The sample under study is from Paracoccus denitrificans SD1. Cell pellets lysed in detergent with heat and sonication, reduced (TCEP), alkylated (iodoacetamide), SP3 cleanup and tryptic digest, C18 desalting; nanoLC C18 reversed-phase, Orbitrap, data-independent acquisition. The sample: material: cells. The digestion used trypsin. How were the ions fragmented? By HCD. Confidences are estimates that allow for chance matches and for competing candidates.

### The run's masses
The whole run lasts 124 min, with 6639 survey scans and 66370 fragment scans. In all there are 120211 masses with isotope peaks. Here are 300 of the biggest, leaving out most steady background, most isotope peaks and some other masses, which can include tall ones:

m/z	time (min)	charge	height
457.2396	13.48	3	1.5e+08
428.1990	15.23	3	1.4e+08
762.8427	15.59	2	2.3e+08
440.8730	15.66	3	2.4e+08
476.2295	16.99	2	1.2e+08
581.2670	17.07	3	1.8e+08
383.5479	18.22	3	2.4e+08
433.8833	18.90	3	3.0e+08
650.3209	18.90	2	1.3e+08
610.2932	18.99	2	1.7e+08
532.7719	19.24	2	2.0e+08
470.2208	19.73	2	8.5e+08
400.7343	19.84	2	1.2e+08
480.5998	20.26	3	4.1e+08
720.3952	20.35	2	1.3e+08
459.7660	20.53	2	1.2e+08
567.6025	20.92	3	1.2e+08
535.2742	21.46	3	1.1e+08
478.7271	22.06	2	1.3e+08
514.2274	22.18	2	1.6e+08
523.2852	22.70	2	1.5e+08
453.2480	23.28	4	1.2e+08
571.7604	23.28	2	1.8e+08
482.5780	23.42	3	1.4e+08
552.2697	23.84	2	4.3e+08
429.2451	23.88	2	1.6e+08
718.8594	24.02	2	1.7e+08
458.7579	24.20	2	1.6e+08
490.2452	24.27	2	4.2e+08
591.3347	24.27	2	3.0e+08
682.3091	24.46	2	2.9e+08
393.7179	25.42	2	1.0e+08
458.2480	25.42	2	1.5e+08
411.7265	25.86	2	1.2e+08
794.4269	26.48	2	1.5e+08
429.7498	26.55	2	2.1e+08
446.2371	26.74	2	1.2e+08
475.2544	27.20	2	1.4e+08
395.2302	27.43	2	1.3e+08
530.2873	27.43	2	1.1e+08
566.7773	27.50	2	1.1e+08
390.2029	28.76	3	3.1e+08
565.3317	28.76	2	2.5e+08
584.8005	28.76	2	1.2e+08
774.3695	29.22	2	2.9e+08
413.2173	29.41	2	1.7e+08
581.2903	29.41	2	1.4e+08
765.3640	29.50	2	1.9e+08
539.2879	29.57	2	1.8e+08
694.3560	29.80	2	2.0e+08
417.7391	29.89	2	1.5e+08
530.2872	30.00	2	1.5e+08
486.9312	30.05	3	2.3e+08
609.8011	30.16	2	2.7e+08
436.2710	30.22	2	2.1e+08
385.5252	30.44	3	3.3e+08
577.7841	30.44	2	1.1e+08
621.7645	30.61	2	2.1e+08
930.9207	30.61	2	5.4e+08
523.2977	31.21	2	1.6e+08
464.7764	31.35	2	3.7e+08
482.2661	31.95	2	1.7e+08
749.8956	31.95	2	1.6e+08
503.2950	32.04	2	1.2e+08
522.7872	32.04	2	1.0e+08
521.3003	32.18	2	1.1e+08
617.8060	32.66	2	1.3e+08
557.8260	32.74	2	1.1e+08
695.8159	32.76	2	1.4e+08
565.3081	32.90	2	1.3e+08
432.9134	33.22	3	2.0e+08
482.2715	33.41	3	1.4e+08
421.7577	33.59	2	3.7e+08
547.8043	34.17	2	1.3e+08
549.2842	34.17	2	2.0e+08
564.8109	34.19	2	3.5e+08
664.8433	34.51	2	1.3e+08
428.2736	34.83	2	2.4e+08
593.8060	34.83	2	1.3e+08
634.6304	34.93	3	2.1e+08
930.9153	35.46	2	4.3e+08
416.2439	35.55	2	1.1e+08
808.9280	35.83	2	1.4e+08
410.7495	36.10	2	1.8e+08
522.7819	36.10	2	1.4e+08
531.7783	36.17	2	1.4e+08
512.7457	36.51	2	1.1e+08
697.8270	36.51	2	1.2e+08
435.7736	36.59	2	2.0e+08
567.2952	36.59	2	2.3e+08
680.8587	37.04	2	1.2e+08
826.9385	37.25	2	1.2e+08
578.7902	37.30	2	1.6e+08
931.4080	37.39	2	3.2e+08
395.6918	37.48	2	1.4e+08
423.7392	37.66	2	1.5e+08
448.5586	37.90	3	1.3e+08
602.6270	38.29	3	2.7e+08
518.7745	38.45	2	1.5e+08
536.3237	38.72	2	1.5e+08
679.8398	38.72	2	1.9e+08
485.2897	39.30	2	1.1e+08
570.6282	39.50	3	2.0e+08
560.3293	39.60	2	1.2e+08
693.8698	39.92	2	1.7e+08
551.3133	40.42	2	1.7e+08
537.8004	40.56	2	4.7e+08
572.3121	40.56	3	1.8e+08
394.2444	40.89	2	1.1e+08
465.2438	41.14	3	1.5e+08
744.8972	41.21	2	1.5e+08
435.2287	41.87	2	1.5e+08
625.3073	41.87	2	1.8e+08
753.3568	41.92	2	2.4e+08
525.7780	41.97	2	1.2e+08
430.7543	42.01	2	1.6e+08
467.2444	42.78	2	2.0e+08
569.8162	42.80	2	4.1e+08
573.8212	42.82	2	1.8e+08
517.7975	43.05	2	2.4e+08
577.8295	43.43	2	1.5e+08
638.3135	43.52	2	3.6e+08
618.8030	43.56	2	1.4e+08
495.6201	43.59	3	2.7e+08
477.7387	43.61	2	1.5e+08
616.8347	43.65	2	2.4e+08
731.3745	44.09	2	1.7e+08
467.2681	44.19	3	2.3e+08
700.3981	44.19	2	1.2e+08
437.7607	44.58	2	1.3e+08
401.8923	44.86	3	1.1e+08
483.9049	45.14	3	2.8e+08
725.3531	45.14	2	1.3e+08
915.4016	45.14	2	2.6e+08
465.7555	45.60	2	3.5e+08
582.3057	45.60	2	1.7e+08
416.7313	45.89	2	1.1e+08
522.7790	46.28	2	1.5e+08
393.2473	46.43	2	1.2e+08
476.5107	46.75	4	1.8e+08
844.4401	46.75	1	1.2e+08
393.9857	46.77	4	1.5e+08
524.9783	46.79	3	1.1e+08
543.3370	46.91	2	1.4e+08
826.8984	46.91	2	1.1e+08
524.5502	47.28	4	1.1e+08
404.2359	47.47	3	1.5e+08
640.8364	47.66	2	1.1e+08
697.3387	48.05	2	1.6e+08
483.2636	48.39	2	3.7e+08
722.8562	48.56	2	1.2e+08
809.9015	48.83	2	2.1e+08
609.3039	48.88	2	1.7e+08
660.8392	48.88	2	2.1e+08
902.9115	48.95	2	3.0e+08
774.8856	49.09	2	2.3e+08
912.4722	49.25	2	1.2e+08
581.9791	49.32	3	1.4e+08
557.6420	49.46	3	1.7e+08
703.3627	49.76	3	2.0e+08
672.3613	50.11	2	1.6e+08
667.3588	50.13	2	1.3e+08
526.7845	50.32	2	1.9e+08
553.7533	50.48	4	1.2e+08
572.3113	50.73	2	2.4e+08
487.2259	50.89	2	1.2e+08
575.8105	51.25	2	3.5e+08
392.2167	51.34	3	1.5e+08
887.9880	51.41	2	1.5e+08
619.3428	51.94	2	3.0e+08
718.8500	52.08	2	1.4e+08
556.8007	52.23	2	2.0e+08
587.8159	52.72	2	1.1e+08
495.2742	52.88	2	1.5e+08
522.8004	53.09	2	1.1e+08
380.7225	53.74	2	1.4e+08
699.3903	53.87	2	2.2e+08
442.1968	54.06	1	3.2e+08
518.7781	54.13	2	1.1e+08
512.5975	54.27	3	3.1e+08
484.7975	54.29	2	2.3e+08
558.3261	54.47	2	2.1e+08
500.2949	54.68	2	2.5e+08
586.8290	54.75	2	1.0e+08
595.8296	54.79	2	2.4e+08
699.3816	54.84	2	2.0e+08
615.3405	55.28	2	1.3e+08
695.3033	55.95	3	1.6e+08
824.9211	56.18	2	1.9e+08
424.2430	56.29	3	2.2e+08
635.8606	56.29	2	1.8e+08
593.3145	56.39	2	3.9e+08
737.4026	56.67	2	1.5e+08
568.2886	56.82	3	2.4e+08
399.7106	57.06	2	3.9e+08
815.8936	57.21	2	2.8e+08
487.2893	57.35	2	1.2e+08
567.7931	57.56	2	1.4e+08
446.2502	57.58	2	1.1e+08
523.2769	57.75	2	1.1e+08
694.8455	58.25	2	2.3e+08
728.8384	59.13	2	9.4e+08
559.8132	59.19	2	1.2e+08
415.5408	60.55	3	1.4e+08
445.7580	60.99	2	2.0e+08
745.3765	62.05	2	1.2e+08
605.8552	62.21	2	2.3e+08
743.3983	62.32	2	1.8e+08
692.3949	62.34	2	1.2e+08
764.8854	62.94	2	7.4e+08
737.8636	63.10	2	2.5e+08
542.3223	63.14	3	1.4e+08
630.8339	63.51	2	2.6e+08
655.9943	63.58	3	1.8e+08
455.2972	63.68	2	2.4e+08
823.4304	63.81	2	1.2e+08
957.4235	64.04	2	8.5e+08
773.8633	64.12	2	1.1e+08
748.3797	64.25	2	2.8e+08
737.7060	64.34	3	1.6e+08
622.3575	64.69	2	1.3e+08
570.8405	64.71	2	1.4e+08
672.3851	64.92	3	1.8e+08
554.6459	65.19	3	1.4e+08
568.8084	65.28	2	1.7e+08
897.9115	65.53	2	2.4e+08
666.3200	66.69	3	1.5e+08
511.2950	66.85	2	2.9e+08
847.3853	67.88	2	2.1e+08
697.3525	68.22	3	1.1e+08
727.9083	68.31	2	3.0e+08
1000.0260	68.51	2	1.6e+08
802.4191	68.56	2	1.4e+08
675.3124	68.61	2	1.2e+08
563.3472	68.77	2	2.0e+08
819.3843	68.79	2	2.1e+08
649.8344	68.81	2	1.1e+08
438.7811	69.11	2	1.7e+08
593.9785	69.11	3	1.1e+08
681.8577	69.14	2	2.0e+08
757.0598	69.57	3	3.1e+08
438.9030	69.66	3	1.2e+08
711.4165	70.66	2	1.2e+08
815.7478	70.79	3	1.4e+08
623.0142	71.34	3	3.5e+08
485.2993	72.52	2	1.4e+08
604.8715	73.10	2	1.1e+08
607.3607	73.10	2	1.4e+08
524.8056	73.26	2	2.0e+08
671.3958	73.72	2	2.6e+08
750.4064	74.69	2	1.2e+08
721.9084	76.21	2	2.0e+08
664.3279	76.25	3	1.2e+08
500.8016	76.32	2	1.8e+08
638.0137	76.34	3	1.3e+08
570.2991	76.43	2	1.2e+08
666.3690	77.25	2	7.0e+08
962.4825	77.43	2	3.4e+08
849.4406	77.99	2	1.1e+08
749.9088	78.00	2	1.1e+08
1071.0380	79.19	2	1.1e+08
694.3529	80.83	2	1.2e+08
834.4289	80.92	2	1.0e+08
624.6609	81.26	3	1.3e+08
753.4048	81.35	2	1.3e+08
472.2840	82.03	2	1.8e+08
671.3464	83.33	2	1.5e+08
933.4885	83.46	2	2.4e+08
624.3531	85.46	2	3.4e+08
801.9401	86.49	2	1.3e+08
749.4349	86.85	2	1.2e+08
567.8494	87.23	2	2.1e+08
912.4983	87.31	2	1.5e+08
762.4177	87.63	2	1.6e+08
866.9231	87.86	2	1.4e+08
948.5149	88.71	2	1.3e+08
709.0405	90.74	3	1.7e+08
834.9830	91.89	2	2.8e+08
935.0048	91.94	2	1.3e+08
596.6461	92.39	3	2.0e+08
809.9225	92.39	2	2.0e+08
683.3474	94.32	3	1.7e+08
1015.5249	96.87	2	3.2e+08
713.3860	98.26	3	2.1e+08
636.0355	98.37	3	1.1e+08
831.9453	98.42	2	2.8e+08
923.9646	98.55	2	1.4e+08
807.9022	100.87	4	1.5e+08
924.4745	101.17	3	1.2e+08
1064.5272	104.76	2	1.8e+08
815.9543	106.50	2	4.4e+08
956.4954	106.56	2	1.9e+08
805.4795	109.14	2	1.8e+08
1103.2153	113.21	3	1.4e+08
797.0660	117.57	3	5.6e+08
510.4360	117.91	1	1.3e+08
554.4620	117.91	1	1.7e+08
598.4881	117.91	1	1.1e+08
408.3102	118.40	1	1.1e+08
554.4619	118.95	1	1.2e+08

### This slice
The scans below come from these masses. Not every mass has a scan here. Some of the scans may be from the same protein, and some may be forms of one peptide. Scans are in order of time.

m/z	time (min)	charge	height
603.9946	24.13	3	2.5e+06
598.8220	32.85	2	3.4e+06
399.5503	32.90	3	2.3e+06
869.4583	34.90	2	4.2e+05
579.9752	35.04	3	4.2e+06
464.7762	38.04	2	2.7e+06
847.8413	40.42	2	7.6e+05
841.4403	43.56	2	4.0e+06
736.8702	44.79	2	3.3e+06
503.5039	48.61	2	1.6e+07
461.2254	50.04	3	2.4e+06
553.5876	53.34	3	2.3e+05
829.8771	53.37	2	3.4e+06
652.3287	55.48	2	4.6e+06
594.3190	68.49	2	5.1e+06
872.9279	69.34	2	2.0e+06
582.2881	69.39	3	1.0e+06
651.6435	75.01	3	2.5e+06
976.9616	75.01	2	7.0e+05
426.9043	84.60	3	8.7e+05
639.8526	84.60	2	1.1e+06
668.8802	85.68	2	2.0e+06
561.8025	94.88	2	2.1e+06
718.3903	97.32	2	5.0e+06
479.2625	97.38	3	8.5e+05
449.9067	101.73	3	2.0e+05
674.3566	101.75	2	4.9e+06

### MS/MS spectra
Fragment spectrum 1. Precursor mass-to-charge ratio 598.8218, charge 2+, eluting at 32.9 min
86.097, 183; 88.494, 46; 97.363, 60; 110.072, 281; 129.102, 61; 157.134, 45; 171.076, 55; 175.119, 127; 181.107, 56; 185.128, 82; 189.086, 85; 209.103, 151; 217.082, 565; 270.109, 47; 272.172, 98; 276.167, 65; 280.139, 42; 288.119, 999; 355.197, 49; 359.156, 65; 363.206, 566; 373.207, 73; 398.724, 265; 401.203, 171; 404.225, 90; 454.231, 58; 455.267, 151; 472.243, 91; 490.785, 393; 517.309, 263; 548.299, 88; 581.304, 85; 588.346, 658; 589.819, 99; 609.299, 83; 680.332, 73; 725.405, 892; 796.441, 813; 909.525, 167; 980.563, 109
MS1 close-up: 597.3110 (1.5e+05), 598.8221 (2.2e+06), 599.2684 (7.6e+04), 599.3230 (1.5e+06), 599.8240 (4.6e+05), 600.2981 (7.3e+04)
Top candidate: TDALAHALQTR
Confidence: confident
Lower-ranked matches: none
From: AMP-dependent synthetase and ligase (Pden_4820, A1BBI7)
Assigned peaks: immonium L/I = 86.097, immonium H = 110.072, internal AL-CO = 157.134, y1 = 175.119, internal AH-CO = 181.107, internal AL = 185.128, a2 = 189.086, internal AH = 209.103, b2 = 217.082, b3-H2O = 270.109, y2 = 276.167, internal AHA = 280.139, b3 = 288.119, y6++ = 363.206, a4 = 373.207, y7++ = 398.724, b4 = 401.203, y3 = 404.225, b5-H2O = 454.231, y8++ = 455.267, b5 = 472.243, y9++ = 490.785, y4 = 517.309, y10++ = 548.299, a6 = 581.304, y5 = 588.346, precursor-H2O++ = 589.819, b6 = 609.299, b7 = 680.332, y6 = 725.405, y7 = 796.441, y8 = 909.525, y9 = 980.563

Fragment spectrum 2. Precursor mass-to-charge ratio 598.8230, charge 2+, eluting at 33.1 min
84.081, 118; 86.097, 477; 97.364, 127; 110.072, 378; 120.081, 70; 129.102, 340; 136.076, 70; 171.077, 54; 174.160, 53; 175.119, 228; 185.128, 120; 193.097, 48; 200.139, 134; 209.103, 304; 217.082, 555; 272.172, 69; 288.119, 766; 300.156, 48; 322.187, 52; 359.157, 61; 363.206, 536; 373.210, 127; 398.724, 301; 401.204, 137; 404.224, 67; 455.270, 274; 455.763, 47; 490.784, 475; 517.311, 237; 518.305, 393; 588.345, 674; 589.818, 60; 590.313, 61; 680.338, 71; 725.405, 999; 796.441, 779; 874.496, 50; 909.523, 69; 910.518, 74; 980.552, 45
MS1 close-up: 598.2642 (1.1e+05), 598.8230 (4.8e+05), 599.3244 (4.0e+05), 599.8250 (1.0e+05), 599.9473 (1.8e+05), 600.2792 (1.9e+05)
Same precursor as scan 1 and at about the same time. Shared peaks include that scan's y5, y6, y6++, y7, y7++, y8, y8++ and y9++.
Top candidate: TDALAHALQTR
Confidence: confident
Lower-ranked matches: none
From: AMP-dependent synthetase and ligase (Pden_4820, A1BBI7)
Assigned peaks: immonium L/I = 86.097, immonium H = 110.072, y1 = 175.119, internal AL = 185.128, internal AH = 209.103, b2 = 217.082, b3 = 288.119, internal DAL = 300.156, internal LAH = 322.187, y6++ = 363.206, a4 = 373.210, y7++ = 398.724, b4 = 401.204, y3 = 404.224, y8++ = 455.270, y9++ = 490.784, y4 = 517.311, y5 = 588.345, precursor-H2O++ = 589.818, precursor-NH3++ = 590.313, b7 = 680.338, y6 = 725.405, y7 = 796.441, y8 = 909.523

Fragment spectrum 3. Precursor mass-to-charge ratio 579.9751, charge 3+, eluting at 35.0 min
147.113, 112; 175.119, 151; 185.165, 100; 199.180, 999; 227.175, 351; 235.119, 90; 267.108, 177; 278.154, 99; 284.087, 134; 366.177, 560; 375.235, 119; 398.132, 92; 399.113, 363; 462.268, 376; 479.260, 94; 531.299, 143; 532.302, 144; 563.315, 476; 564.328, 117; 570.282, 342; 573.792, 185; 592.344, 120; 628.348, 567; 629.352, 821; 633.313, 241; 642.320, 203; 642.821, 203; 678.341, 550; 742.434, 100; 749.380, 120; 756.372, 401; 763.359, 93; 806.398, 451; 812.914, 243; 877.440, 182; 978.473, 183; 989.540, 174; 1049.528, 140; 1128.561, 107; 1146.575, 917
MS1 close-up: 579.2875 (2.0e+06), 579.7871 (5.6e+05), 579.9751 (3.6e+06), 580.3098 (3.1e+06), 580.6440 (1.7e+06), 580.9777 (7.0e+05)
Top candidate: LLVEHPATAGADTSSLR
Confidence: confident
Lower-ranked matches: none
From: AMP-dependent synthetase and ligase (Pden_4820, A1BBI7)
Assigned peaks: y1 = 175.119, a2 = 199.180, b2 = 227.175, internal HP = 235.119, internal EH = 267.108, internal VEH = 366.177, y3 = 375.235, y4 = 462.268, internal LVEH = 479.260, y5 = 563.315, y12++ = 573.792, b5 = 592.344, y13-H2O++ = 633.313, y13++ = 642.320, y13++ iso1 = 642.821, y6 = 678.341, y7 = 749.380, y15++ = 756.372, y8 = 806.398, y16++ = 812.914, y9 = 877.440, y10 = 978.473, b10 = 989.540, y11 = 1049.528, y12-H2O = 1128.561, y12 = 1146.575

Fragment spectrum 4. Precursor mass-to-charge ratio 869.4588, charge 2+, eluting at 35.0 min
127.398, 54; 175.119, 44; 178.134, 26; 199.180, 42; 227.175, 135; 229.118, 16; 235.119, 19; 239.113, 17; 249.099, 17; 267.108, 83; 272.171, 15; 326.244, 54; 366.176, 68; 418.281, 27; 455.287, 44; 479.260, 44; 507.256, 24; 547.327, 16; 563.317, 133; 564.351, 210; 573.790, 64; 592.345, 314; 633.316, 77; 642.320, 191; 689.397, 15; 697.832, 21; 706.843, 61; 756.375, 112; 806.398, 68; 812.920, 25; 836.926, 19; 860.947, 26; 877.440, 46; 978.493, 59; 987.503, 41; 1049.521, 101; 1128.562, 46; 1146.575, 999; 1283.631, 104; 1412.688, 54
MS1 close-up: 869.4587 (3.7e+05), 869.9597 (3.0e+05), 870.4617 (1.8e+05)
Same neutral mass as scan 3, at another charge and at about the same time. The peaks in common include that scan's y9, y10, y11, y12, y12++, y13++, y15++ and y16++.
Top candidate: LLVEHPATAGADTSSLR
Confidence: confident
Lower-ranked matches: none
From: AMP-dependent synthetase and ligase (Pden_4820, A1BBI7)
Assigned peaks: y1 = 175.119, a2 = 199.180, b2 = 227.175, internal VE = 229.118, internal HP = 235.119, internal EH-CO = 239.113, internal EH-H2O = 249.099, internal EH = 267.108, b3 = 326.244, internal VEH = 366.176, b4 = 455.287, internal LVEH = 479.260, y5 = 563.317, a5 = 564.351, y12++ = 573.790, b5 = 592.345, y13-H2O++ = 633.316, y13++ = 642.320, b6 = 689.397, y14-H2O++ = 697.832, y14++ = 706.843, y15++ = 756.375, y8 = 806.398, y16++ = 812.920, precursor-NH3++ = 860.947, y9 = 877.440, y10 = 978.493, y11 = 1049.521, y12-H2O = 1128.562, y12 = 1146.575, y13 = 1283.631, y14 = 1412.688

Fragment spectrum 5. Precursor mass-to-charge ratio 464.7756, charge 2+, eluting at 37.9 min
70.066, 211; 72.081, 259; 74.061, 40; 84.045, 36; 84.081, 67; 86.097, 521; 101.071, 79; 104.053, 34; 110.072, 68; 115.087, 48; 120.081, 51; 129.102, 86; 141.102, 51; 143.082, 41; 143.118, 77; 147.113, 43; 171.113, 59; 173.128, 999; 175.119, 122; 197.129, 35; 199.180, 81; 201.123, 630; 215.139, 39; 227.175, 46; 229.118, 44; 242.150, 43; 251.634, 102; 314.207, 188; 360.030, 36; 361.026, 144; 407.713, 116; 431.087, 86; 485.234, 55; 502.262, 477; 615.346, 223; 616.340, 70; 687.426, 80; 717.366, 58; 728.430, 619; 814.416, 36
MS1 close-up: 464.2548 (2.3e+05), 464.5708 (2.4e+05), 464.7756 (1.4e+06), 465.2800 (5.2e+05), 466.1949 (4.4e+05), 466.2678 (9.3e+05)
Top candidate: TVLLPTER
Confidence: confident
Lower-ranked matches: none
From: AMP-dependent synthetase and ligase (Pden_4820, A1BBI7)
Assigned peaks: immonium P = 70.066, immonium V = 72.081, a1 = 74.061, immonium E-H2O = 84.045, immonium L/I = 86.097, a2 = 173.128, y1 = 175.119, internal LL-CO = 199.180, b2 = 201.123, internal LL = 227.175, y4++ = 251.634, b3 = 314.207, y4-NH3 = 485.234, y4 = 502.262, y5 = 615.346, y6 = 728.430

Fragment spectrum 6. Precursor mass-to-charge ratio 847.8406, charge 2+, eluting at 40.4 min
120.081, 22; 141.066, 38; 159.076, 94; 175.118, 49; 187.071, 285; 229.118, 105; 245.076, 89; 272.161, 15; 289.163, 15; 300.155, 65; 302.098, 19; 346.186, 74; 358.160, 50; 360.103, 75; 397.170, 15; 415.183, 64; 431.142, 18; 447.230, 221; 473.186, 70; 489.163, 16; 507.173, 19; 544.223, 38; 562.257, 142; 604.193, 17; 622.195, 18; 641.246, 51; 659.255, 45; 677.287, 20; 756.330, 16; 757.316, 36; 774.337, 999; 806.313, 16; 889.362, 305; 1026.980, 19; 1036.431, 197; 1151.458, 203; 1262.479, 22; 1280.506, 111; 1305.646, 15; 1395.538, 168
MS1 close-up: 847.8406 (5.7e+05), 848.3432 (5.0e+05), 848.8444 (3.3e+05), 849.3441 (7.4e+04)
Top candidate: GELDEDFDPDDTGNR
Confidence: confident
Lower-ranked matches: none
From: Uncharacterized protein (Pden_0442, A1AZ62)
Assigned peaks: immonium F = 120.081, a2 = 159.076, y1 = 175.118, b2 = 187.071, internal LD = 229.118, internal DE = 245.076, a3 = 272.161, y2 = 289.163, b3 = 300.155, y3 = 346.186, internal ELD = 358.160, internal DED = 360.103, b4-H2O = 397.170, b4 = 415.183, y4 = 447.230, internal LDED = 473.186, internal DEDF = 507.173, b5 = 544.223, y5 = 562.257, b6-H2O = 641.246, b6 = 659.255, y6 = 677.287, y7-H2O = 756.330, y7-NH3 = 757.316, y7 = 774.337, b7 = 806.313, y8 = 889.362, y9 = 1036.431, y10 = 1151.458, y11-H2O = 1262.479, y11 = 1280.506, y12 = 1395.538

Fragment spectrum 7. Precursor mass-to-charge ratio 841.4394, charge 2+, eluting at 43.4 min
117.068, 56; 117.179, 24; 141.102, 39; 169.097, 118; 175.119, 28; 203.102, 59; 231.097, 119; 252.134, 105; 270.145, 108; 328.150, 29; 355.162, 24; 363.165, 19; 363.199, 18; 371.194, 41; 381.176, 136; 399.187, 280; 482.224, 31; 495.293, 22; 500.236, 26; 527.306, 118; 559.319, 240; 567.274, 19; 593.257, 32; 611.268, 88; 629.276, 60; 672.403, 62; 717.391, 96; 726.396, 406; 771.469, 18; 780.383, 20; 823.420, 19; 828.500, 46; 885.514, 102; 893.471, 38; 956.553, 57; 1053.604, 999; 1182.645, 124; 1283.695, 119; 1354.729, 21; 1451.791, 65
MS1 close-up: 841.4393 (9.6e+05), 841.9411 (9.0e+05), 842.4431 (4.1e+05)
Top candidate: TEPATEPAGGVIPVSTR
Confidence: confident
Lower-ranked matches: none
From: AMP-dependent synthetase and ligase (Pden_4820, A1BBI7)
Assigned peaks: internal PA-CO = 141.102, internal PA = 169.097, y1 = 175.119, a2 = 203.102, b2 = 231.097, internal PAT-H2O = 252.134, internal PAT = 270.145, b3 = 328.150, internal EPAG = 355.162, y3 = 363.199, a4 = 371.194, b4-H2O = 381.176, b4 = 399.187, b5-H2O = 482.224, internal PAGGVI = 495.293, b5 = 500.236, y11++ = 527.306, y5 = 559.319, internal PATEPA = 567.274, b6-H2O = 611.268, b6 = 629.276, y6 = 672.403, y15-H2O++ = 717.391, y15++ = 726.396, y7 = 771.469, y8 = 828.500, y9 = 885.514, y10 = 956.553, y11 = 1053.604, y12 = 1182.645, y13 = 1283.695, y14 = 1354.729, y15 = 1451.791

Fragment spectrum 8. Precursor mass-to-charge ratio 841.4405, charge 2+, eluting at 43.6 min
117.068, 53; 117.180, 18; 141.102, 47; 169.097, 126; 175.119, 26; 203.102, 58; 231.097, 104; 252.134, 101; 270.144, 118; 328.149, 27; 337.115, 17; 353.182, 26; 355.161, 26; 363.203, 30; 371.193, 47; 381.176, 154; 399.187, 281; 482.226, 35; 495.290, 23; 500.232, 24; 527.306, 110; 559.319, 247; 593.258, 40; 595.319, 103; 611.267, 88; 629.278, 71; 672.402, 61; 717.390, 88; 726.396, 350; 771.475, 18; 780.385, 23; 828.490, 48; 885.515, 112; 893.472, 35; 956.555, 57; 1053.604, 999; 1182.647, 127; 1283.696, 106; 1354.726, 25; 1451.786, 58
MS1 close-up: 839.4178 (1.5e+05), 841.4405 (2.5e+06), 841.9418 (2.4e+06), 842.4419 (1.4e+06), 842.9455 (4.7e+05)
The same precursor as scan 7 and at about the same time. Recurring here: that scan's y10, y11, y11++, y12, y13, y14, y15 and y15++.
Top candidate: TEPATEPAGGVIPVSTR
Confidence: confident
Lower-ranked matches: none
From: AMP-dependent synthetase and ligase (Pden_4820, A1BBI7)
Assigned peaks: internal PA-CO = 141.102, internal PA = 169.097, y1 = 175.119, a2 = 203.102, b2 = 231.097, internal PAT-H2O = 252.134, internal PAT = 270.144, b3 = 328.149, internal EPAG = 355.161, a4 = 371.193, b4-H2O = 381.176, b4 = 399.187, b5-H2O = 482.226, internal PAGGVI = 495.290, b5 = 500.232, y11++ = 527.306, y5 = 559.319, b6-H2O = 611.267, b6 = 629.278, y6 = 672.402, y15-H2O++ = 717.390, y15++ = 726.396, y7 = 771.475, y8 = 828.490, y9 = 885.515, y10 = 956.555, y11 = 1053.604, y12 = 1182.647, y13 = 1283.696, y14 = 1354.726, y15 = 1451.786

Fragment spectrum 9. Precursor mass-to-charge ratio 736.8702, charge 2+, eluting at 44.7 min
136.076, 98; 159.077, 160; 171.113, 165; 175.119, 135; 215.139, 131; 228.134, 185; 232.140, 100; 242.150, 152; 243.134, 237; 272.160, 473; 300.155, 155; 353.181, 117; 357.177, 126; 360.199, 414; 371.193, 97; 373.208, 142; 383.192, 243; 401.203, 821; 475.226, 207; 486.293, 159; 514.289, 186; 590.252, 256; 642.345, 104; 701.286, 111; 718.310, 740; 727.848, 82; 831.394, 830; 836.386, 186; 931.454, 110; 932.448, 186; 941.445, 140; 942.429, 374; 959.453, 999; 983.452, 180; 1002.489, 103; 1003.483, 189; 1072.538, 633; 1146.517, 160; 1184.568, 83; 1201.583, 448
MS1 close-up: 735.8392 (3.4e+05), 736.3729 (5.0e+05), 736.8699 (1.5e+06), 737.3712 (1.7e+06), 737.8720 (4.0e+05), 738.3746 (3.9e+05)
Top candidate: TGIEIQIQDDQGR
Confidence: confident
Lower-ranked matches: none
From: AMP-dependent synthetase and ligase (Pden_4820, A1BBI7)
Assigned peaks: b2 = 159.077, y1 = 175.119, internal IE-CO = 215.139, y2 = 232.140, internal IE = 243.134, b3 = 272.160, internal GIE = 300.155, internal EIQ-H2O = 353.181, y3 = 360.199, internal EIQ = 371.193, a4 = 373.208, b4-H2O = 383.192, b4 = 401.203, y4 = 475.226, a5 = 486.293, b5 = 514.289, y5 = 590.252, b6 = 642.345, y6-NH3 = 701.286, y6 = 718.310, y7 = 831.394, y8-H2O = 941.445, y8-NH3 = 942.429, y8 = 959.453, y9 = 1072.538, y10 = 1201.583
Probably mixed in: LGADLAVEEGAEAAR (2+), giving b2 = 171.113, b3 = 242.150, b4 = 357.177, y9 = 931.454, y10 = 1002.489

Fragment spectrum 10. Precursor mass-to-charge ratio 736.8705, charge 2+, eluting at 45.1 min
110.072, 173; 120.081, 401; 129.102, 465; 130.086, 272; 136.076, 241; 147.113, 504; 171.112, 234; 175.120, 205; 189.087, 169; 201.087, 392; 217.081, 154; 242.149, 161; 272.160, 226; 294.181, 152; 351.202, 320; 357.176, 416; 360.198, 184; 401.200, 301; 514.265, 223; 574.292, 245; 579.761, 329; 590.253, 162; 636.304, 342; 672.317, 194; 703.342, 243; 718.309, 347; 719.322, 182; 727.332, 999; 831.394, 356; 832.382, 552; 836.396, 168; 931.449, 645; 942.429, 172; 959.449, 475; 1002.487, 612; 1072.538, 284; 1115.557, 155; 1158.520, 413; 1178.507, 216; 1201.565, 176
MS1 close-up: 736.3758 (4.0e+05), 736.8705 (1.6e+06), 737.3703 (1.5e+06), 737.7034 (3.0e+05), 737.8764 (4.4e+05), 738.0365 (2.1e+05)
The same precursor as scan 9 and at about the same time. Recurring here: that scan's y1, y3, y5, y6, y7, y8, y9 and y10.
Top candidate: TGIEIQIQDDQGR
Confidence: confident
Lower-ranked matches: none
From: AMP-dependent synthetase and ligase (Pden_4820, A1BBI7)
Assigned peaks: y1 = 175.120, b3 = 272.160, y3 = 360.198, b4 = 401.200, y5 = 590.253, y6 = 718.309, y7 = 831.394, y8-NH3 = 942.429, y8 = 959.449, y9 = 1072.538, y10 = 1201.565
Probably mixed in: LGADLAVEEGAEAAR (2+), giving b2 = 171.112, b3 = 242.149, b4 = 357.176, y6 = 574.292, y8 = 832.382, y9 = 931.449, y10 = 1002.487

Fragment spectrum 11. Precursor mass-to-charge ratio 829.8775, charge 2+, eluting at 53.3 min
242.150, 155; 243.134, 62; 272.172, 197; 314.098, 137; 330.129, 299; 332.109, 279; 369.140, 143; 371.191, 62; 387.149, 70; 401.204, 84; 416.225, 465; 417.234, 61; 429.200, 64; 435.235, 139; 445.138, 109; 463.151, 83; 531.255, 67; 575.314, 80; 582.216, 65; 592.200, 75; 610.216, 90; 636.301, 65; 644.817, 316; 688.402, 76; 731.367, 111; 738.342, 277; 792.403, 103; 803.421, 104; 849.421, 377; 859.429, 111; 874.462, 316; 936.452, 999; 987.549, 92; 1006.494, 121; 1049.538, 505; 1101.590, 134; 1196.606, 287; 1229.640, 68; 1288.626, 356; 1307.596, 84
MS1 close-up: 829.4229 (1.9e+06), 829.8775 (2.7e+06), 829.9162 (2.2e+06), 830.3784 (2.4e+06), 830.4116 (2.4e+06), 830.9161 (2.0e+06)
Top candidate: ESDMFISGGSNVYPR
Confidence: confident
Lower-ranked matches: none
From: AMP-dependent synthetase and ligase (Pden_4820, A1BBI7)
Assigned peaks: y2 = 272.172, b3-H2O = 314.098, b3 = 332.109, y3 = 435.235, b4-H2O = 445.138, b4 = 463.151, b5 = 610.216, y7 = 792.403, y8 = 849.421, y9 = 936.452, y10 = 1049.538, y11 = 1196.606

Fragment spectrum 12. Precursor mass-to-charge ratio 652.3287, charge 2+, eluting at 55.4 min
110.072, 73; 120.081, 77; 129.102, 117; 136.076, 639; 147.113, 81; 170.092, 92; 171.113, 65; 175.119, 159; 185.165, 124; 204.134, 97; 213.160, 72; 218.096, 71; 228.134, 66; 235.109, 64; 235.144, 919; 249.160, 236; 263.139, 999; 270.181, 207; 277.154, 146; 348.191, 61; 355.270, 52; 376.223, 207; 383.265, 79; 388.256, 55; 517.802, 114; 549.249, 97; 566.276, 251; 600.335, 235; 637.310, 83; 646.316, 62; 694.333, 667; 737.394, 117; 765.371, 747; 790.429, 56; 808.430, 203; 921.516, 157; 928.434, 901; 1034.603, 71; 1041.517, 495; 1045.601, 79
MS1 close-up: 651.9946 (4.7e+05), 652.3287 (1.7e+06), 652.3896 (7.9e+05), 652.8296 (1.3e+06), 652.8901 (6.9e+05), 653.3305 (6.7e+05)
Top candidate: YVIYAGAPMYR
Confidence: confident
Lower-ranked matches: none
From: AMP-dependent synthetase and ligase (Pden_4820, A1BBI7)
Assigned peaks: immonium Y = 136.076, y1 = 175.119, internal VI-CO = 185.165, internal VI = 213.160, internal YA = 235.109, a2 = 235.144, internal IY-CO = 249.160, b2 = 263.139, internal IY = 277.154, internal IYA = 348.191, b3 = 376.223, y4-NH3 = 549.249, y4 = 566.276, y5 = 637.310, y6 = 694.333, y7 = 765.371, y8 = 928.434, y9 = 1041.517

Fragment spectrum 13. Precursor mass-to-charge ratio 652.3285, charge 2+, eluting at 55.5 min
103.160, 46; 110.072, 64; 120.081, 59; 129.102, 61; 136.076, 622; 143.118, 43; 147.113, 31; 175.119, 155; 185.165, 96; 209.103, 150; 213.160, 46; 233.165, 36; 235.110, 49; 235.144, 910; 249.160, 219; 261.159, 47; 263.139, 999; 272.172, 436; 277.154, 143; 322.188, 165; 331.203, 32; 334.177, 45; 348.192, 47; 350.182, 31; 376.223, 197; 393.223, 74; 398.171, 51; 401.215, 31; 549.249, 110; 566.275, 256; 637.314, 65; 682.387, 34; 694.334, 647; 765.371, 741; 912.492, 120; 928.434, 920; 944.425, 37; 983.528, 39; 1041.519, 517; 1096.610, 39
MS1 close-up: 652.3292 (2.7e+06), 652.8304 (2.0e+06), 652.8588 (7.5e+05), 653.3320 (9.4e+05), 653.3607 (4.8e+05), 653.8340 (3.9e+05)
The same precursor as scan 12 and at about the same time. Shared peaks include that scan's b3, y1, y4, y5, y6, y7, y8 and y9.
Top candidate: YVIYAGAPMYR
Confidence: confident
Lower-ranked matches: none
From: AMP-dependent synthetase and ligase (Pden_4820, A1BBI7)
Assigned peaks: immonium Y = 136.076, y1 = 175.119, internal VI-CO = 185.165, internal VI = 213.160, a2 = 235.144, internal IY-CO = 249.160, b2 = 263.139, internal IY = 277.154, internal IYA = 348.192, b3 = 376.223, y4-NH3 = 549.249, y4 = 566.275, y5 = 637.314, y6 = 694.334, y7 = 765.371, y8 = 928.434, y9 = 1041.519

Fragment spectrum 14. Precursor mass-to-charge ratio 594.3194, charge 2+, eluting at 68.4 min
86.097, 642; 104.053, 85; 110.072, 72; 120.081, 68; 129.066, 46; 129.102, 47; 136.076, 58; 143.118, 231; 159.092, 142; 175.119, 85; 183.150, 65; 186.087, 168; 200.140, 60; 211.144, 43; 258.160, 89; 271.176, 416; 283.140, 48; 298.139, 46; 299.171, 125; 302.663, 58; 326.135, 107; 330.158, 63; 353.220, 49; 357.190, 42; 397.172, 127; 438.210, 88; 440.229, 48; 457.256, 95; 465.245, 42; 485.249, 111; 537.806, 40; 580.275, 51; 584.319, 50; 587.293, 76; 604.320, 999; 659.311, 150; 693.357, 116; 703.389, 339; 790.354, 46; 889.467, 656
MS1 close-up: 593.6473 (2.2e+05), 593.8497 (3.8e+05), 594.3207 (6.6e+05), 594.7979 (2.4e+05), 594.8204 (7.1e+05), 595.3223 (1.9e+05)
Top candidate: AGGIWVPANFR
Confidence: confident
Lower-ranked matches: none
From: AMP-dependent synthetase and ligase (Pden_4820, A1BBI7)
Assigned peaks: immonium L/I = 86.097, immonium F = 120.081, b2 = 129.066, immonium W = 159.092, y1 = 175.119, b3 = 186.087, a4 = 271.176, internal PAN = 283.140, b4 = 299.171, y5++ = 302.663, internal GIW = 357.190, a5 = 457.256, b5 = 485.249, b6 = 584.319, y5-NH3 = 587.293, y5 = 604.320, y6 = 703.389, y7 = 889.467

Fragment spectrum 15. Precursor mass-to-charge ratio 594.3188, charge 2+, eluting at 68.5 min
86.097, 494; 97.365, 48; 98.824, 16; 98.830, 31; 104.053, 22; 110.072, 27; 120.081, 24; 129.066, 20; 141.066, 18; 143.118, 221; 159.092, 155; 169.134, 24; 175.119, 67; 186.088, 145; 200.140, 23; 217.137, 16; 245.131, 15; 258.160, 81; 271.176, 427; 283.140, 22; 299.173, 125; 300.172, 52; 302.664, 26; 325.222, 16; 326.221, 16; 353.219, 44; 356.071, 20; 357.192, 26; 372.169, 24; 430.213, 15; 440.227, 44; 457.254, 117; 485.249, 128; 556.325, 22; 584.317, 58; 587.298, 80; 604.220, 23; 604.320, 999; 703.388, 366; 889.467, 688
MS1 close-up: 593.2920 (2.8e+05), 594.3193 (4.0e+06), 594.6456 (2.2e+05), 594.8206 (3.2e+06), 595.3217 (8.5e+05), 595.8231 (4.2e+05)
The same precursor as scan 14 and at about the same time. Shared peaks include that scan's b4, b5, b6, y1, y5, y5++, y6 and y7.
Top candidate: AGGIWVPANFR
Confidence: confident
Lower-ranked matches: none
From: AMP-dependent synthetase and ligase (Pden_4820, A1BBI7)
Assigned peaks: immonium L/I = 86.097, immonium F = 120.081, b2 = 129.066, immonium W = 159.092, y1 = 175.119, b3 = 186.088, a4 = 271.176, internal PAN = 283.140, b4 = 299.173, internal IW = 300.172, y5++ = 302.664, internal GIW = 357.192, a5 = 457.254, b5 = 485.249, a6 = 556.325, b6 = 584.317, y5-NH3 = 587.298, y5 = 604.320, y6 = 703.388, y7 = 889.467

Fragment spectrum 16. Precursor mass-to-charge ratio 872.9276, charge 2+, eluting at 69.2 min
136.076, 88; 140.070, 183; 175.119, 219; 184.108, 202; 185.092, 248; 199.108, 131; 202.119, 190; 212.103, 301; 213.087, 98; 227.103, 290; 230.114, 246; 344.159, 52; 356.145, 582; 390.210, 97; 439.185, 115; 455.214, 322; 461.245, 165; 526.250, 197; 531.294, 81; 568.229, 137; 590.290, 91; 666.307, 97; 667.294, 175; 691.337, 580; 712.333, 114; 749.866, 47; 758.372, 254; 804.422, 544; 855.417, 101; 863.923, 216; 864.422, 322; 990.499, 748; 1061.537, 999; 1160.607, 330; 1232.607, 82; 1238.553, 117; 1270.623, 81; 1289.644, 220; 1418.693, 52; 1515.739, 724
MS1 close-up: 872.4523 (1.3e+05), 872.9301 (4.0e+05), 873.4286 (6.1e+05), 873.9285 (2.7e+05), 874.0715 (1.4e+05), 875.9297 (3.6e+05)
Top candidate: QTPEEVAWLTEASGAR
Confidence: confident
Lower-ranked matches: none
From: AMP-dependent synthetase and ligase (Pden_4820, A1BBI7)
Assigned peaks: y1 = 175.119, internal TP = 199.108, a2 = 202.119, b2-H2O = 212.103, b2-NH3 = 213.087, internal PE = 227.103, b2 = 230.114, internal PEE = 356.145, y4 = 390.210, b4-NH3 = 439.185, internal PEEV = 455.214, y5 = 461.245, internal PEEVA = 526.250, b5-NH3 = 568.229, y6 = 590.290, b6-H2O = 666.307, b6-NH3 = 667.294, y7 = 691.337, internal PEEVAW = 712.333, y14-NH3++ = 749.866, y14++ = 758.372, y8 = 804.422, precursor-H2O++ = 863.923, precursor-NH3++ = 864.422, y9 = 990.499, y10 = 1061.537, y11 = 1160.607, y12 = 1289.644, y13 = 1418.693, y14 = 1515.739

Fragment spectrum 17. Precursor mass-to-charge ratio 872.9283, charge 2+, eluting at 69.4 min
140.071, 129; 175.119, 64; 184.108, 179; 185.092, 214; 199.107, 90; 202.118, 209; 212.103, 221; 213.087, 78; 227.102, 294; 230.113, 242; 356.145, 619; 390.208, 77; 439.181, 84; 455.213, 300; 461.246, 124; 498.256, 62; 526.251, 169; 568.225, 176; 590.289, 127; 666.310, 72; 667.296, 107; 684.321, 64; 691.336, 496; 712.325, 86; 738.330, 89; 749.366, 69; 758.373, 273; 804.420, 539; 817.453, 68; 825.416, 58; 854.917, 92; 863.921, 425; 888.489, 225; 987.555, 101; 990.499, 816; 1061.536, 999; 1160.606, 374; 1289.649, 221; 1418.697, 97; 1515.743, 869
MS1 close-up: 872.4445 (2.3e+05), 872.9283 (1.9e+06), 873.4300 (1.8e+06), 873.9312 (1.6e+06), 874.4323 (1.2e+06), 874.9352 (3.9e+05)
Same precursor as scan 16 and at about the same time. The peaks in common include that scan's y8, y9, y10, y11, y12, y13, y14 and y14++.
Top candidate: QTPEEVAWLTEASGAR
Confidence: confident
Lower-ranked matches: none
From: AMP-dependent synthetase and ligase (Pden_4820, A1BBI7)
Assigned peaks: y1 = 175.119, internal TP = 199.107, a2 = 202.118, b2-H2O = 212.103, b2-NH3 = 213.087, internal PE = 227.102, b2 = 230.113, internal PEE = 356.145, y4 = 390.208, b4-NH3 = 439.181, internal PEEV = 455.213, y5 = 461.246, internal PEEVA = 526.251, b5-NH3 = 568.225, y6 = 590.289, b6-H2O = 666.310, b6-NH3 = 667.296, b6 = 684.321, y7 = 691.336, internal PEEVAW = 712.325, b7-NH3 = 738.330, y14-H2O++ = 749.366, y14++ = 758.373, y8 = 804.420, precursor-H2O++ = 863.921, y9 = 990.499, y10 = 1061.536, y11 = 1160.606, y12 = 1289.649, y13 = 1418.697, y14 = 1515.743

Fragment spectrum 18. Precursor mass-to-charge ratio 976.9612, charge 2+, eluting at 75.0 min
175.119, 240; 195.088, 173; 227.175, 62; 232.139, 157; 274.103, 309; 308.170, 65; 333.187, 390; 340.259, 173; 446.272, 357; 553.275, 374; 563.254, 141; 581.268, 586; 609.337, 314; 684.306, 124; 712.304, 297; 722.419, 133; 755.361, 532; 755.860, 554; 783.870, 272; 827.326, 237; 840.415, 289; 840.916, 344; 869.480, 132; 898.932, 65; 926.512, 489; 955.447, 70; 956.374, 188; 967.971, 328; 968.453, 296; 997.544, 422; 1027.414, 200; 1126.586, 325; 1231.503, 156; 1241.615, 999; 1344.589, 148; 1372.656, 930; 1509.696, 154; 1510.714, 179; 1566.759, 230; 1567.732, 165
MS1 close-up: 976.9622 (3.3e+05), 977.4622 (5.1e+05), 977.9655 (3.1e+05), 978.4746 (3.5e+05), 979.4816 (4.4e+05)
Top candidate: TGDLGHMDEAGFLYITGR
Confidence: confident
Lower-ranked matches: none
From: AMP-dependent synthetase and ligase (Pden_4820, A1BBI7)
Assigned peaks: y1 = 175.119, internal GH = 195.088, y2 = 232.139, b3 = 274.103, internal LGH = 308.170, y3 = 333.187, y4 = 446.272, a6 = 553.275, b6-H2O = 563.254, b6 = 581.268, y5 = 609.337, b7 = 712.304, y6 = 722.419, y13++ = 755.361, y13++ iso1 = 755.860, y14++ = 783.870, b8 = 827.326, y15++ = 840.415, y15++ iso1 = 840.916, y7 = 869.480, y8 = 926.512, b9 = 956.374, precursor-NH3++ = 968.453, y9 = 997.544, b10 = 1027.414, y10 = 1126.586, b12 = 1231.503, y11 = 1241.615, b13 = 1344.589, y12 = 1372.656, y13 = 1509.696

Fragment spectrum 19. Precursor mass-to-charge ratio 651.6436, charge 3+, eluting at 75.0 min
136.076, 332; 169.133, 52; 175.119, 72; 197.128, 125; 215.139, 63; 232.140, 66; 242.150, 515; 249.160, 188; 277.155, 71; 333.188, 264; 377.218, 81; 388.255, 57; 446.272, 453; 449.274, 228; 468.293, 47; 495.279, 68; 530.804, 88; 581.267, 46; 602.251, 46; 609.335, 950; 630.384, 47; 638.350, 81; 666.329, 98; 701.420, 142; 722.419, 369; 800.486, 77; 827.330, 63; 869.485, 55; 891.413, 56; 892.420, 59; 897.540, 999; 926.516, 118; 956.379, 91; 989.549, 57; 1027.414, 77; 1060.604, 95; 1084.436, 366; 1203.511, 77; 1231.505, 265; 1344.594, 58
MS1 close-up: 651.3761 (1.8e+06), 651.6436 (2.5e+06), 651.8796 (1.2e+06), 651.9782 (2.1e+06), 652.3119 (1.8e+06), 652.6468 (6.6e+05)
Same neutral mass as scan 18, at another charge and at about the same time. Shared peaks include that scan's y1, y2, y3, y4, y5, y6, y7 and y8.
Top candidate: TGDLGHMDEAGFLYITGR
Confidence: confident
Lower-ranked matches: none
From: AMP-dependent synthetase and ligase (Pden_4820, A1BBI7)
Assigned peaks: immonium Y = 136.076, y1 = 175.119, internal IT-H2O = 197.128, internal IT = 215.139, y2 = 232.140, internal LY-CO = 249.160, internal LY = 277.155, y3 = 333.188, y4 = 446.272, b6 = 581.267, y5 = 609.335, y6 = 722.419, b8 = 827.330, y7 = 869.485, y8 = 926.516, b9 = 956.379, b10 = 1027.414, b11 = 1084.436, a12 = 1203.511, b12 = 1231.505, b13 = 1344.594
Probably mixed in: GALYPVALEGALK (2+), giving b3 = 242.150, y4 = 388.255, y6 = 630.384, y7 = 701.420, y8 = 800.486, y9 = 897.540, y10 = 1060.604

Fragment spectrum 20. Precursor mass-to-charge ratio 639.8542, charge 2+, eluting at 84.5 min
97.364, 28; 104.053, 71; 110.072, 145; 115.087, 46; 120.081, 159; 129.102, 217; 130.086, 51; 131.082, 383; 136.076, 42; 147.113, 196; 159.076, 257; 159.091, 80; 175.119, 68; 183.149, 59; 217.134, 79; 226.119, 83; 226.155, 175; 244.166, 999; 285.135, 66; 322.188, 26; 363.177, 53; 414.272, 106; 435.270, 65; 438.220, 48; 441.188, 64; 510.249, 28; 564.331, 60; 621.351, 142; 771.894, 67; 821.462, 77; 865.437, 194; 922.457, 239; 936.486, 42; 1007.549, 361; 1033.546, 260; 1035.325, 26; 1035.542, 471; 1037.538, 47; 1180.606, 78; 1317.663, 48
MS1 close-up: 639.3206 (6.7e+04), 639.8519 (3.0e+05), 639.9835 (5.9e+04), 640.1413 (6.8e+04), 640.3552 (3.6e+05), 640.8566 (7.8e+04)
Top candidate: RFLFWDGLPK
Confidence: confident
Lower-ranked matches: none
From: AMP-dependent synthetase and ligase (Pden_4820, A1BBI7)
Assigned peaks: immonium F = 120.081, y1-H2O = 129.102, y1-NH3 = 130.086, y1 = 147.113, immonium W = 159.091, y2-H2O = 226.155, y2 = 244.166, y4 = 414.272, b4 = 564.331, b6 = 865.437, b7 = 922.457, a8 = 1007.549, b8 = 1035.542

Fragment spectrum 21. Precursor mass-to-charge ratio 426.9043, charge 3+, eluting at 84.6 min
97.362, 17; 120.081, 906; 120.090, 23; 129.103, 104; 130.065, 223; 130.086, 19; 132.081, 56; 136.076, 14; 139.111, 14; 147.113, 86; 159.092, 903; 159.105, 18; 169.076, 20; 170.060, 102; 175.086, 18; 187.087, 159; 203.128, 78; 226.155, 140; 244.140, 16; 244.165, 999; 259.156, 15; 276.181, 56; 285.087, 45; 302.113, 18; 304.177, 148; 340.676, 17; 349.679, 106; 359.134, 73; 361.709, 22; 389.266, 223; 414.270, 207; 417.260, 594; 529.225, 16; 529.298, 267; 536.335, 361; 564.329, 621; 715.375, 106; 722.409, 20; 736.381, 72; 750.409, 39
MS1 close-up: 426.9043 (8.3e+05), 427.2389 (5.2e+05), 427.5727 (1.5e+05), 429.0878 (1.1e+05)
Same neutral mass as scan 20, at another charge and at about the same time. Shared peaks include scan 20's b4, y1, y2 and y4.
Top candidate: RFLFWDGLPK
Confidence: confident
Lower-ranked matches: none
From: AMP-dependent synthetase and ligase (Pden_4820, A1BBI7)
Assigned peaks: immonium F = 120.081, y1-H2O = 129.103, y1-NH3 = 130.086, y1 = 147.113, immonium W = 159.092, y2-H2O = 226.155, y2 = 244.165, a2 = 276.181, internal WD = 302.113, b2 = 304.177, y6-NH3++ = 349.679, internal WDG = 359.134, a3 = 389.266, y4 = 414.270, b3 = 417.260, y5 = 529.298, a4 = 536.335, b4 = 564.329, y6 = 715.375, a5 = 722.409, b5 = 750.409

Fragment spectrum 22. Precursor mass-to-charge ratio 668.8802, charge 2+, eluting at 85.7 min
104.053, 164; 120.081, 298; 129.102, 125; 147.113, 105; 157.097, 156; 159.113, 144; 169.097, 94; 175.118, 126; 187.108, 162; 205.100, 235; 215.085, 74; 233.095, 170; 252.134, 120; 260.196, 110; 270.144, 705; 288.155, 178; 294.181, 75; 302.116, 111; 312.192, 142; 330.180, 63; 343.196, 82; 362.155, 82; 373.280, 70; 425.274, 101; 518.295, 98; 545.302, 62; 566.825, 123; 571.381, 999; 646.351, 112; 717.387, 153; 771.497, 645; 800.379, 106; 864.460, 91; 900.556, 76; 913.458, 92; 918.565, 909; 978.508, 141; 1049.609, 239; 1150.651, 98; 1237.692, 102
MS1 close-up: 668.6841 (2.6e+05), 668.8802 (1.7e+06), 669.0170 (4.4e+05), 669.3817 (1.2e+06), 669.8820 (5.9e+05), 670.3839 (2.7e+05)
Top candidate: VSTMFTVPTILK
Confidence: confident
Lower-ranked matches: none
From: AMP-dependent synthetase and ligase (Pden_4820, A1BBI7)
Assigned peaks: immonium M = 104.053, immonium F = 120.081, y1-H2O = 129.102, y1 = 147.113, a2 = 159.113, b2-H2O = 169.097, b2 = 187.108, internal TM-CO = 205.100, internal TM-H2O = 215.085, internal TM = 233.095, y2 = 260.196, b3-H2O = 270.144, b3 = 288.155, internal PTI-H2O = 294.181, internal PTI = 312.192, y3 = 373.280, internal PTIL = 425.274, y10-H2O++ = 566.825, y5 = 571.381, y7 = 771.497, y8-H2O = 900.556, y8 = 918.565, y9 = 1049.609, y10 = 1150.651, y11 = 1237.692

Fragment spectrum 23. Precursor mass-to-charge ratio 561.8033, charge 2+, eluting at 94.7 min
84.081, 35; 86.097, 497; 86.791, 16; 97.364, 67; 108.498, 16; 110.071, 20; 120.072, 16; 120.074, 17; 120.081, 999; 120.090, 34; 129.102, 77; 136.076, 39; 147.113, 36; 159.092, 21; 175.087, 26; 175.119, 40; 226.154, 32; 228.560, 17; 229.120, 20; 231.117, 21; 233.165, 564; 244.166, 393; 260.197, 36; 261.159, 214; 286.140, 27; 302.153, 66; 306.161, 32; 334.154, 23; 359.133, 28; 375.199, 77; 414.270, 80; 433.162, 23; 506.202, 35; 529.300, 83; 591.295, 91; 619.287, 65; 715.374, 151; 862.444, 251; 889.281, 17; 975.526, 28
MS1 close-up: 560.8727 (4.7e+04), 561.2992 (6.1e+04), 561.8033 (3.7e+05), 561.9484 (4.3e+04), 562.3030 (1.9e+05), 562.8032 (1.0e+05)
Compared with scan 21, this peptide measures about 156.10 Da lighter. Recurring here: scan 21's y1, y2, y4, y5 and y6. Moved by the same mass: that scan's b3 to 261.159 (b2 here).
Top candidate: FLFWDGLPK
Confidence: confident
Lower-ranked matches: none
From: AMP-dependent synthetase and ligase (Pden_4820, A1BBI7)
Assigned peaks: immonium K-NH3 = 84.081, immonium L/I = 86.097, immonium F = 120.081, y1-H2O = 129.102, y1 = 147.113, immonium W = 159.092, y2-H2O = 226.154, a2 = 233.165, y2 = 244.166, b2 = 261.159, internal DGL = 286.140, internal FW-CO = 306.161, internal FW = 334.154, internal WDG = 359.133, y4 = 414.270, internal FWDG = 506.202, y5 = 529.300, y6 = 715.374, y7 = 862.444, y8 = 975.526

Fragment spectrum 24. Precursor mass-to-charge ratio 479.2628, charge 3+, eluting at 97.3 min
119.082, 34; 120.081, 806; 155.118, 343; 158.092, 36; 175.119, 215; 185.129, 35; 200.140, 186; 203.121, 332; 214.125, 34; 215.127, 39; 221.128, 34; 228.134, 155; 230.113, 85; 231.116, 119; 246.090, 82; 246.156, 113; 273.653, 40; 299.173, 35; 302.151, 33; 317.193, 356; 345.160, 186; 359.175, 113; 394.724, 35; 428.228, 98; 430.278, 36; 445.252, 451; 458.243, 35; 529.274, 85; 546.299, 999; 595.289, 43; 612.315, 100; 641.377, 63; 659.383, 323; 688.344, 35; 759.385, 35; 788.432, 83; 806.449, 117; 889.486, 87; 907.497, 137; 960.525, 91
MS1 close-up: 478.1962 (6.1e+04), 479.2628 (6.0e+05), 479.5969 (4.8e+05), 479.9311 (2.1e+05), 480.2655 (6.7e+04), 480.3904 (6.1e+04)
Top candidate: VMNLATFLTQAAR
Confidence: confident
Lower-ranked matches: none
From: AMP-dependent synthetase and ligase (Pden_4820, A1BBI7)
Assigned peaks: immonium F = 120.081, y1-NH3 = 158.092, y1 = 175.119, internal LA = 185.129, internal NL-CO = 200.140, a2 = 203.121, internal NL = 228.134, internal TQ = 230.113, b2 = 231.116, internal MN = 246.090, y2 = 246.156, y5++ = 273.653, internal NLA = 299.173, y3 = 317.193, b3 = 345.160, internal MNL = 359.175, y7-H2O++ = 394.724, y4-NH3 = 428.228, y4 = 445.252, b4 = 458.243, y5 = 546.299, b6-H2O = 612.315, y6-H2O = 641.377, y6 = 659.383, b7-H2O = 759.385, y7 = 806.449, y8-H2O = 889.486, y8 = 907.497, y9-H2O = 960.525

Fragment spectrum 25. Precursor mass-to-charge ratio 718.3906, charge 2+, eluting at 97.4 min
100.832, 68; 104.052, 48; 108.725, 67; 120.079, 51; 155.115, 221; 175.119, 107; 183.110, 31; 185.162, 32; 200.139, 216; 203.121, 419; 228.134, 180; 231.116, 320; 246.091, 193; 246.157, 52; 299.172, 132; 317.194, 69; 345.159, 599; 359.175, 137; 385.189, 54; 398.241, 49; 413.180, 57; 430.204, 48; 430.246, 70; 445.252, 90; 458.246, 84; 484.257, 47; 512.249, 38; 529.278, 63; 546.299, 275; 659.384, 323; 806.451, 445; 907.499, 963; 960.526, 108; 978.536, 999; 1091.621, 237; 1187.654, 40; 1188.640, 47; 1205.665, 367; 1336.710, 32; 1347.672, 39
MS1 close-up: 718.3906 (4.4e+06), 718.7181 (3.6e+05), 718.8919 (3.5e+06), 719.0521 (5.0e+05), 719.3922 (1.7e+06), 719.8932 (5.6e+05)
Same neutral mass as scan 24, at another charge and at about the same time. Recurring here: that scan's y1, y2, y3, y4, y5, y6, y7 and y8.
Top candidate: VMNLATFLTQAAR
Confidence: confident
Lower-ranked matches: none
From: AMP-dependent synthetase and ligase (Pden_4820, A1BBI7)
Assigned peaks: immonium M = 104.052, immonium F = 120.079, y1 = 175.119, internal NL-CO = 200.139, a2 = 203.121, internal NL = 228.134, b2 = 231.116, internal MN = 246.091, y2 = 246.157, internal NLA = 299.172, y3 = 317.194, b3 = 345.159, internal MNL = 359.175, a4 = 430.246, y4 = 445.252, b4 = 458.246, b5-NH3 = 512.249, b5 = 529.278, y5 = 546.299, y6 = 659.384, y7 = 806.451, y8 = 907.499, y9-H2O = 960.526, y9 = 978.536, y10 = 1091.621, y11-H2O = 1187.654, y11-NH3 = 1188.640, y11 = 1205.665, y12 = 1336.710

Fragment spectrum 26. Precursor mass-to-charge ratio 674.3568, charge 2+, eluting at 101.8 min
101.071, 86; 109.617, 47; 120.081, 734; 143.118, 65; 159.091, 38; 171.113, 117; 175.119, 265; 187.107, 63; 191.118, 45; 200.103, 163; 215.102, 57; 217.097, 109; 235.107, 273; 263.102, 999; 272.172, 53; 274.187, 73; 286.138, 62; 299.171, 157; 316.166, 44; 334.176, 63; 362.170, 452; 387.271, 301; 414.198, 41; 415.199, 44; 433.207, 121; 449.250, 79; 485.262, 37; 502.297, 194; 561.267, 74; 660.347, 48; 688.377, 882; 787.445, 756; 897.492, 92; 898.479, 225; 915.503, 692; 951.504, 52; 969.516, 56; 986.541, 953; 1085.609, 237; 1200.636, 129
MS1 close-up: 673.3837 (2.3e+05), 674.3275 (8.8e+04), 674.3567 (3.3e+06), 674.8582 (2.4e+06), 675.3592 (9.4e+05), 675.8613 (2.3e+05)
Top candidate: FDVAQVWDLVR
Confidence: confident
Lower-ranked matches: none
From: AMP-dependent synthetase and ligase (Pden_4820, A1BBI7)
Assigned peaks: immonium Q = 101.071, immonium F = 120.081, internal VA-CO = 143.118, immonium W = 159.091, internal VA = 171.113, y1 = 175.119, internal DV-CO = 187.107, internal AQ = 200.103, internal DV = 215.102, a2 = 235.107, b2 = 263.102, y2 = 274.187, internal DVA = 286.138, internal VAQ = 299.171, a3 = 334.176, b3 = 362.170, y3 = 387.271, internal DVAQ = 414.198, b4-H2O = 415.199, b4 = 433.207, y7-H2O++ = 449.250, y4 = 502.297, b5 = 561.267, y5 = 688.377, y6 = 787.445, y7-H2O = 897.492, y7-NH3 = 898.479, y7 = 915.503, y8-NH3 = 969.516, y8 = 986.541, y9 = 1085.609, y10 = 1200.636

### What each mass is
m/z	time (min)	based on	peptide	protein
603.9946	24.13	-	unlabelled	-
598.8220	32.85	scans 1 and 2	TDALAHALQTR	AMP-dependent synthetase and ligase (A1BBI7)
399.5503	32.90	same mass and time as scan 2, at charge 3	TDALAHALQTR	AMP-dependent synthetase and ligase (A1BBI7)
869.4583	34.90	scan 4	LLVEHPATAGADTSSLR	AMP-dependent synthetase and ligase (A1BBI7)
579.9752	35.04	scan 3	LLVEHPATAGADTSSLR	AMP-dependent synthetase and ligase (A1BBI7)
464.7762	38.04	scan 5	TVLLPTER	AMP-dependent synthetase and ligase (A1BBI7)
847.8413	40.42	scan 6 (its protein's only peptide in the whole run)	GELDEDFDPDDTGNR	Uncharacterized protein (A1AZ62) (rests on one peptide)
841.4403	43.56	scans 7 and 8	TEPATEPAGGVIPVSTR	AMP-dependent synthetase and ligase (A1BBI7)
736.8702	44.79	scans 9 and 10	TGIEIQIQDDQGR	AMP-dependent synthetase and ligase (A1BBI7)
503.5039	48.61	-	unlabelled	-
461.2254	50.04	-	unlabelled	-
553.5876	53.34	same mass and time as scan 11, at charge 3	ESDMFISGGSNVYPR	AMP-dependent synthetase and ligase (A1BBI7)
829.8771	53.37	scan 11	ESDMFISGGSNVYPR	AMP-dependent synthetase and ligase (A1BBI7)
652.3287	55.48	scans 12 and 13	YVIYAGAPMYR	AMP-dependent synthetase and ligase (A1BBI7)
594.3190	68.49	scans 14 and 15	AGGIWVPANFR	AMP-dependent synthetase and ligase (A1BBI7)
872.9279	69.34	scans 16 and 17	QTPEEVAWLTEASGAR	AMP-dependent synthetase and ligase (A1BBI7)
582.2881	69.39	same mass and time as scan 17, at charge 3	QTPEEVAWLTEASGAR	AMP-dependent synthetase and ligase (A1BBI7)
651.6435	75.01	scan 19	TGDLGHMDEAGFLYITGR	AMP-dependent synthetase and ligase (A1BBI7)
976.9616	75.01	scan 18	TGDLGHMDEAGFLYITGR	AMP-dependent synthetase and ligase (A1BBI7)
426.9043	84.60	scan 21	RFLFWDGLPK	AMP-dependent synthetase and ligase (A1BBI7)
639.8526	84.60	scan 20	RFLFWDGLPK	AMP-dependent synthetase and ligase (A1BBI7)
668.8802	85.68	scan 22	VSTMFTVPTILK	AMP-dependent synthetase and ligase (A1BBI7)
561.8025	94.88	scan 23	FLFWDGLPK	AMP-dependent synthetase and ligase (A1BBI7)
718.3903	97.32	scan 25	VMNLATFLTQAAR	AMP-dependent synthetase and ligase (A1BBI7)
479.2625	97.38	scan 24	VMNLATFLTQAAR	AMP-dependent synthetase and ligase (A1BBI7)
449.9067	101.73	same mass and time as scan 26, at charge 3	FDVAQVWDLVR	AMP-dependent synthetase and ligase (A1BBI7)
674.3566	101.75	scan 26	FDVAQVWDLVR	AMP-dependent synthetase and ligase (A1BBI7)

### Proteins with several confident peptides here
- Scans 1, 2, 3, 4, 5, 7, 8, 9, 10, 11, 12, 13, 14, 15, 16, 17, 18, 19, 20, 21, 22, 23, 24, 25 and 26: 15 peptides of AMP-dependent synthetase and ligase (Pden_4820, A1BBI7). These scans cover residues 2-31, 55-65, 94-120, 241-259, 263-302, 355-367, 406-438 and 498-507 of its 533 residues.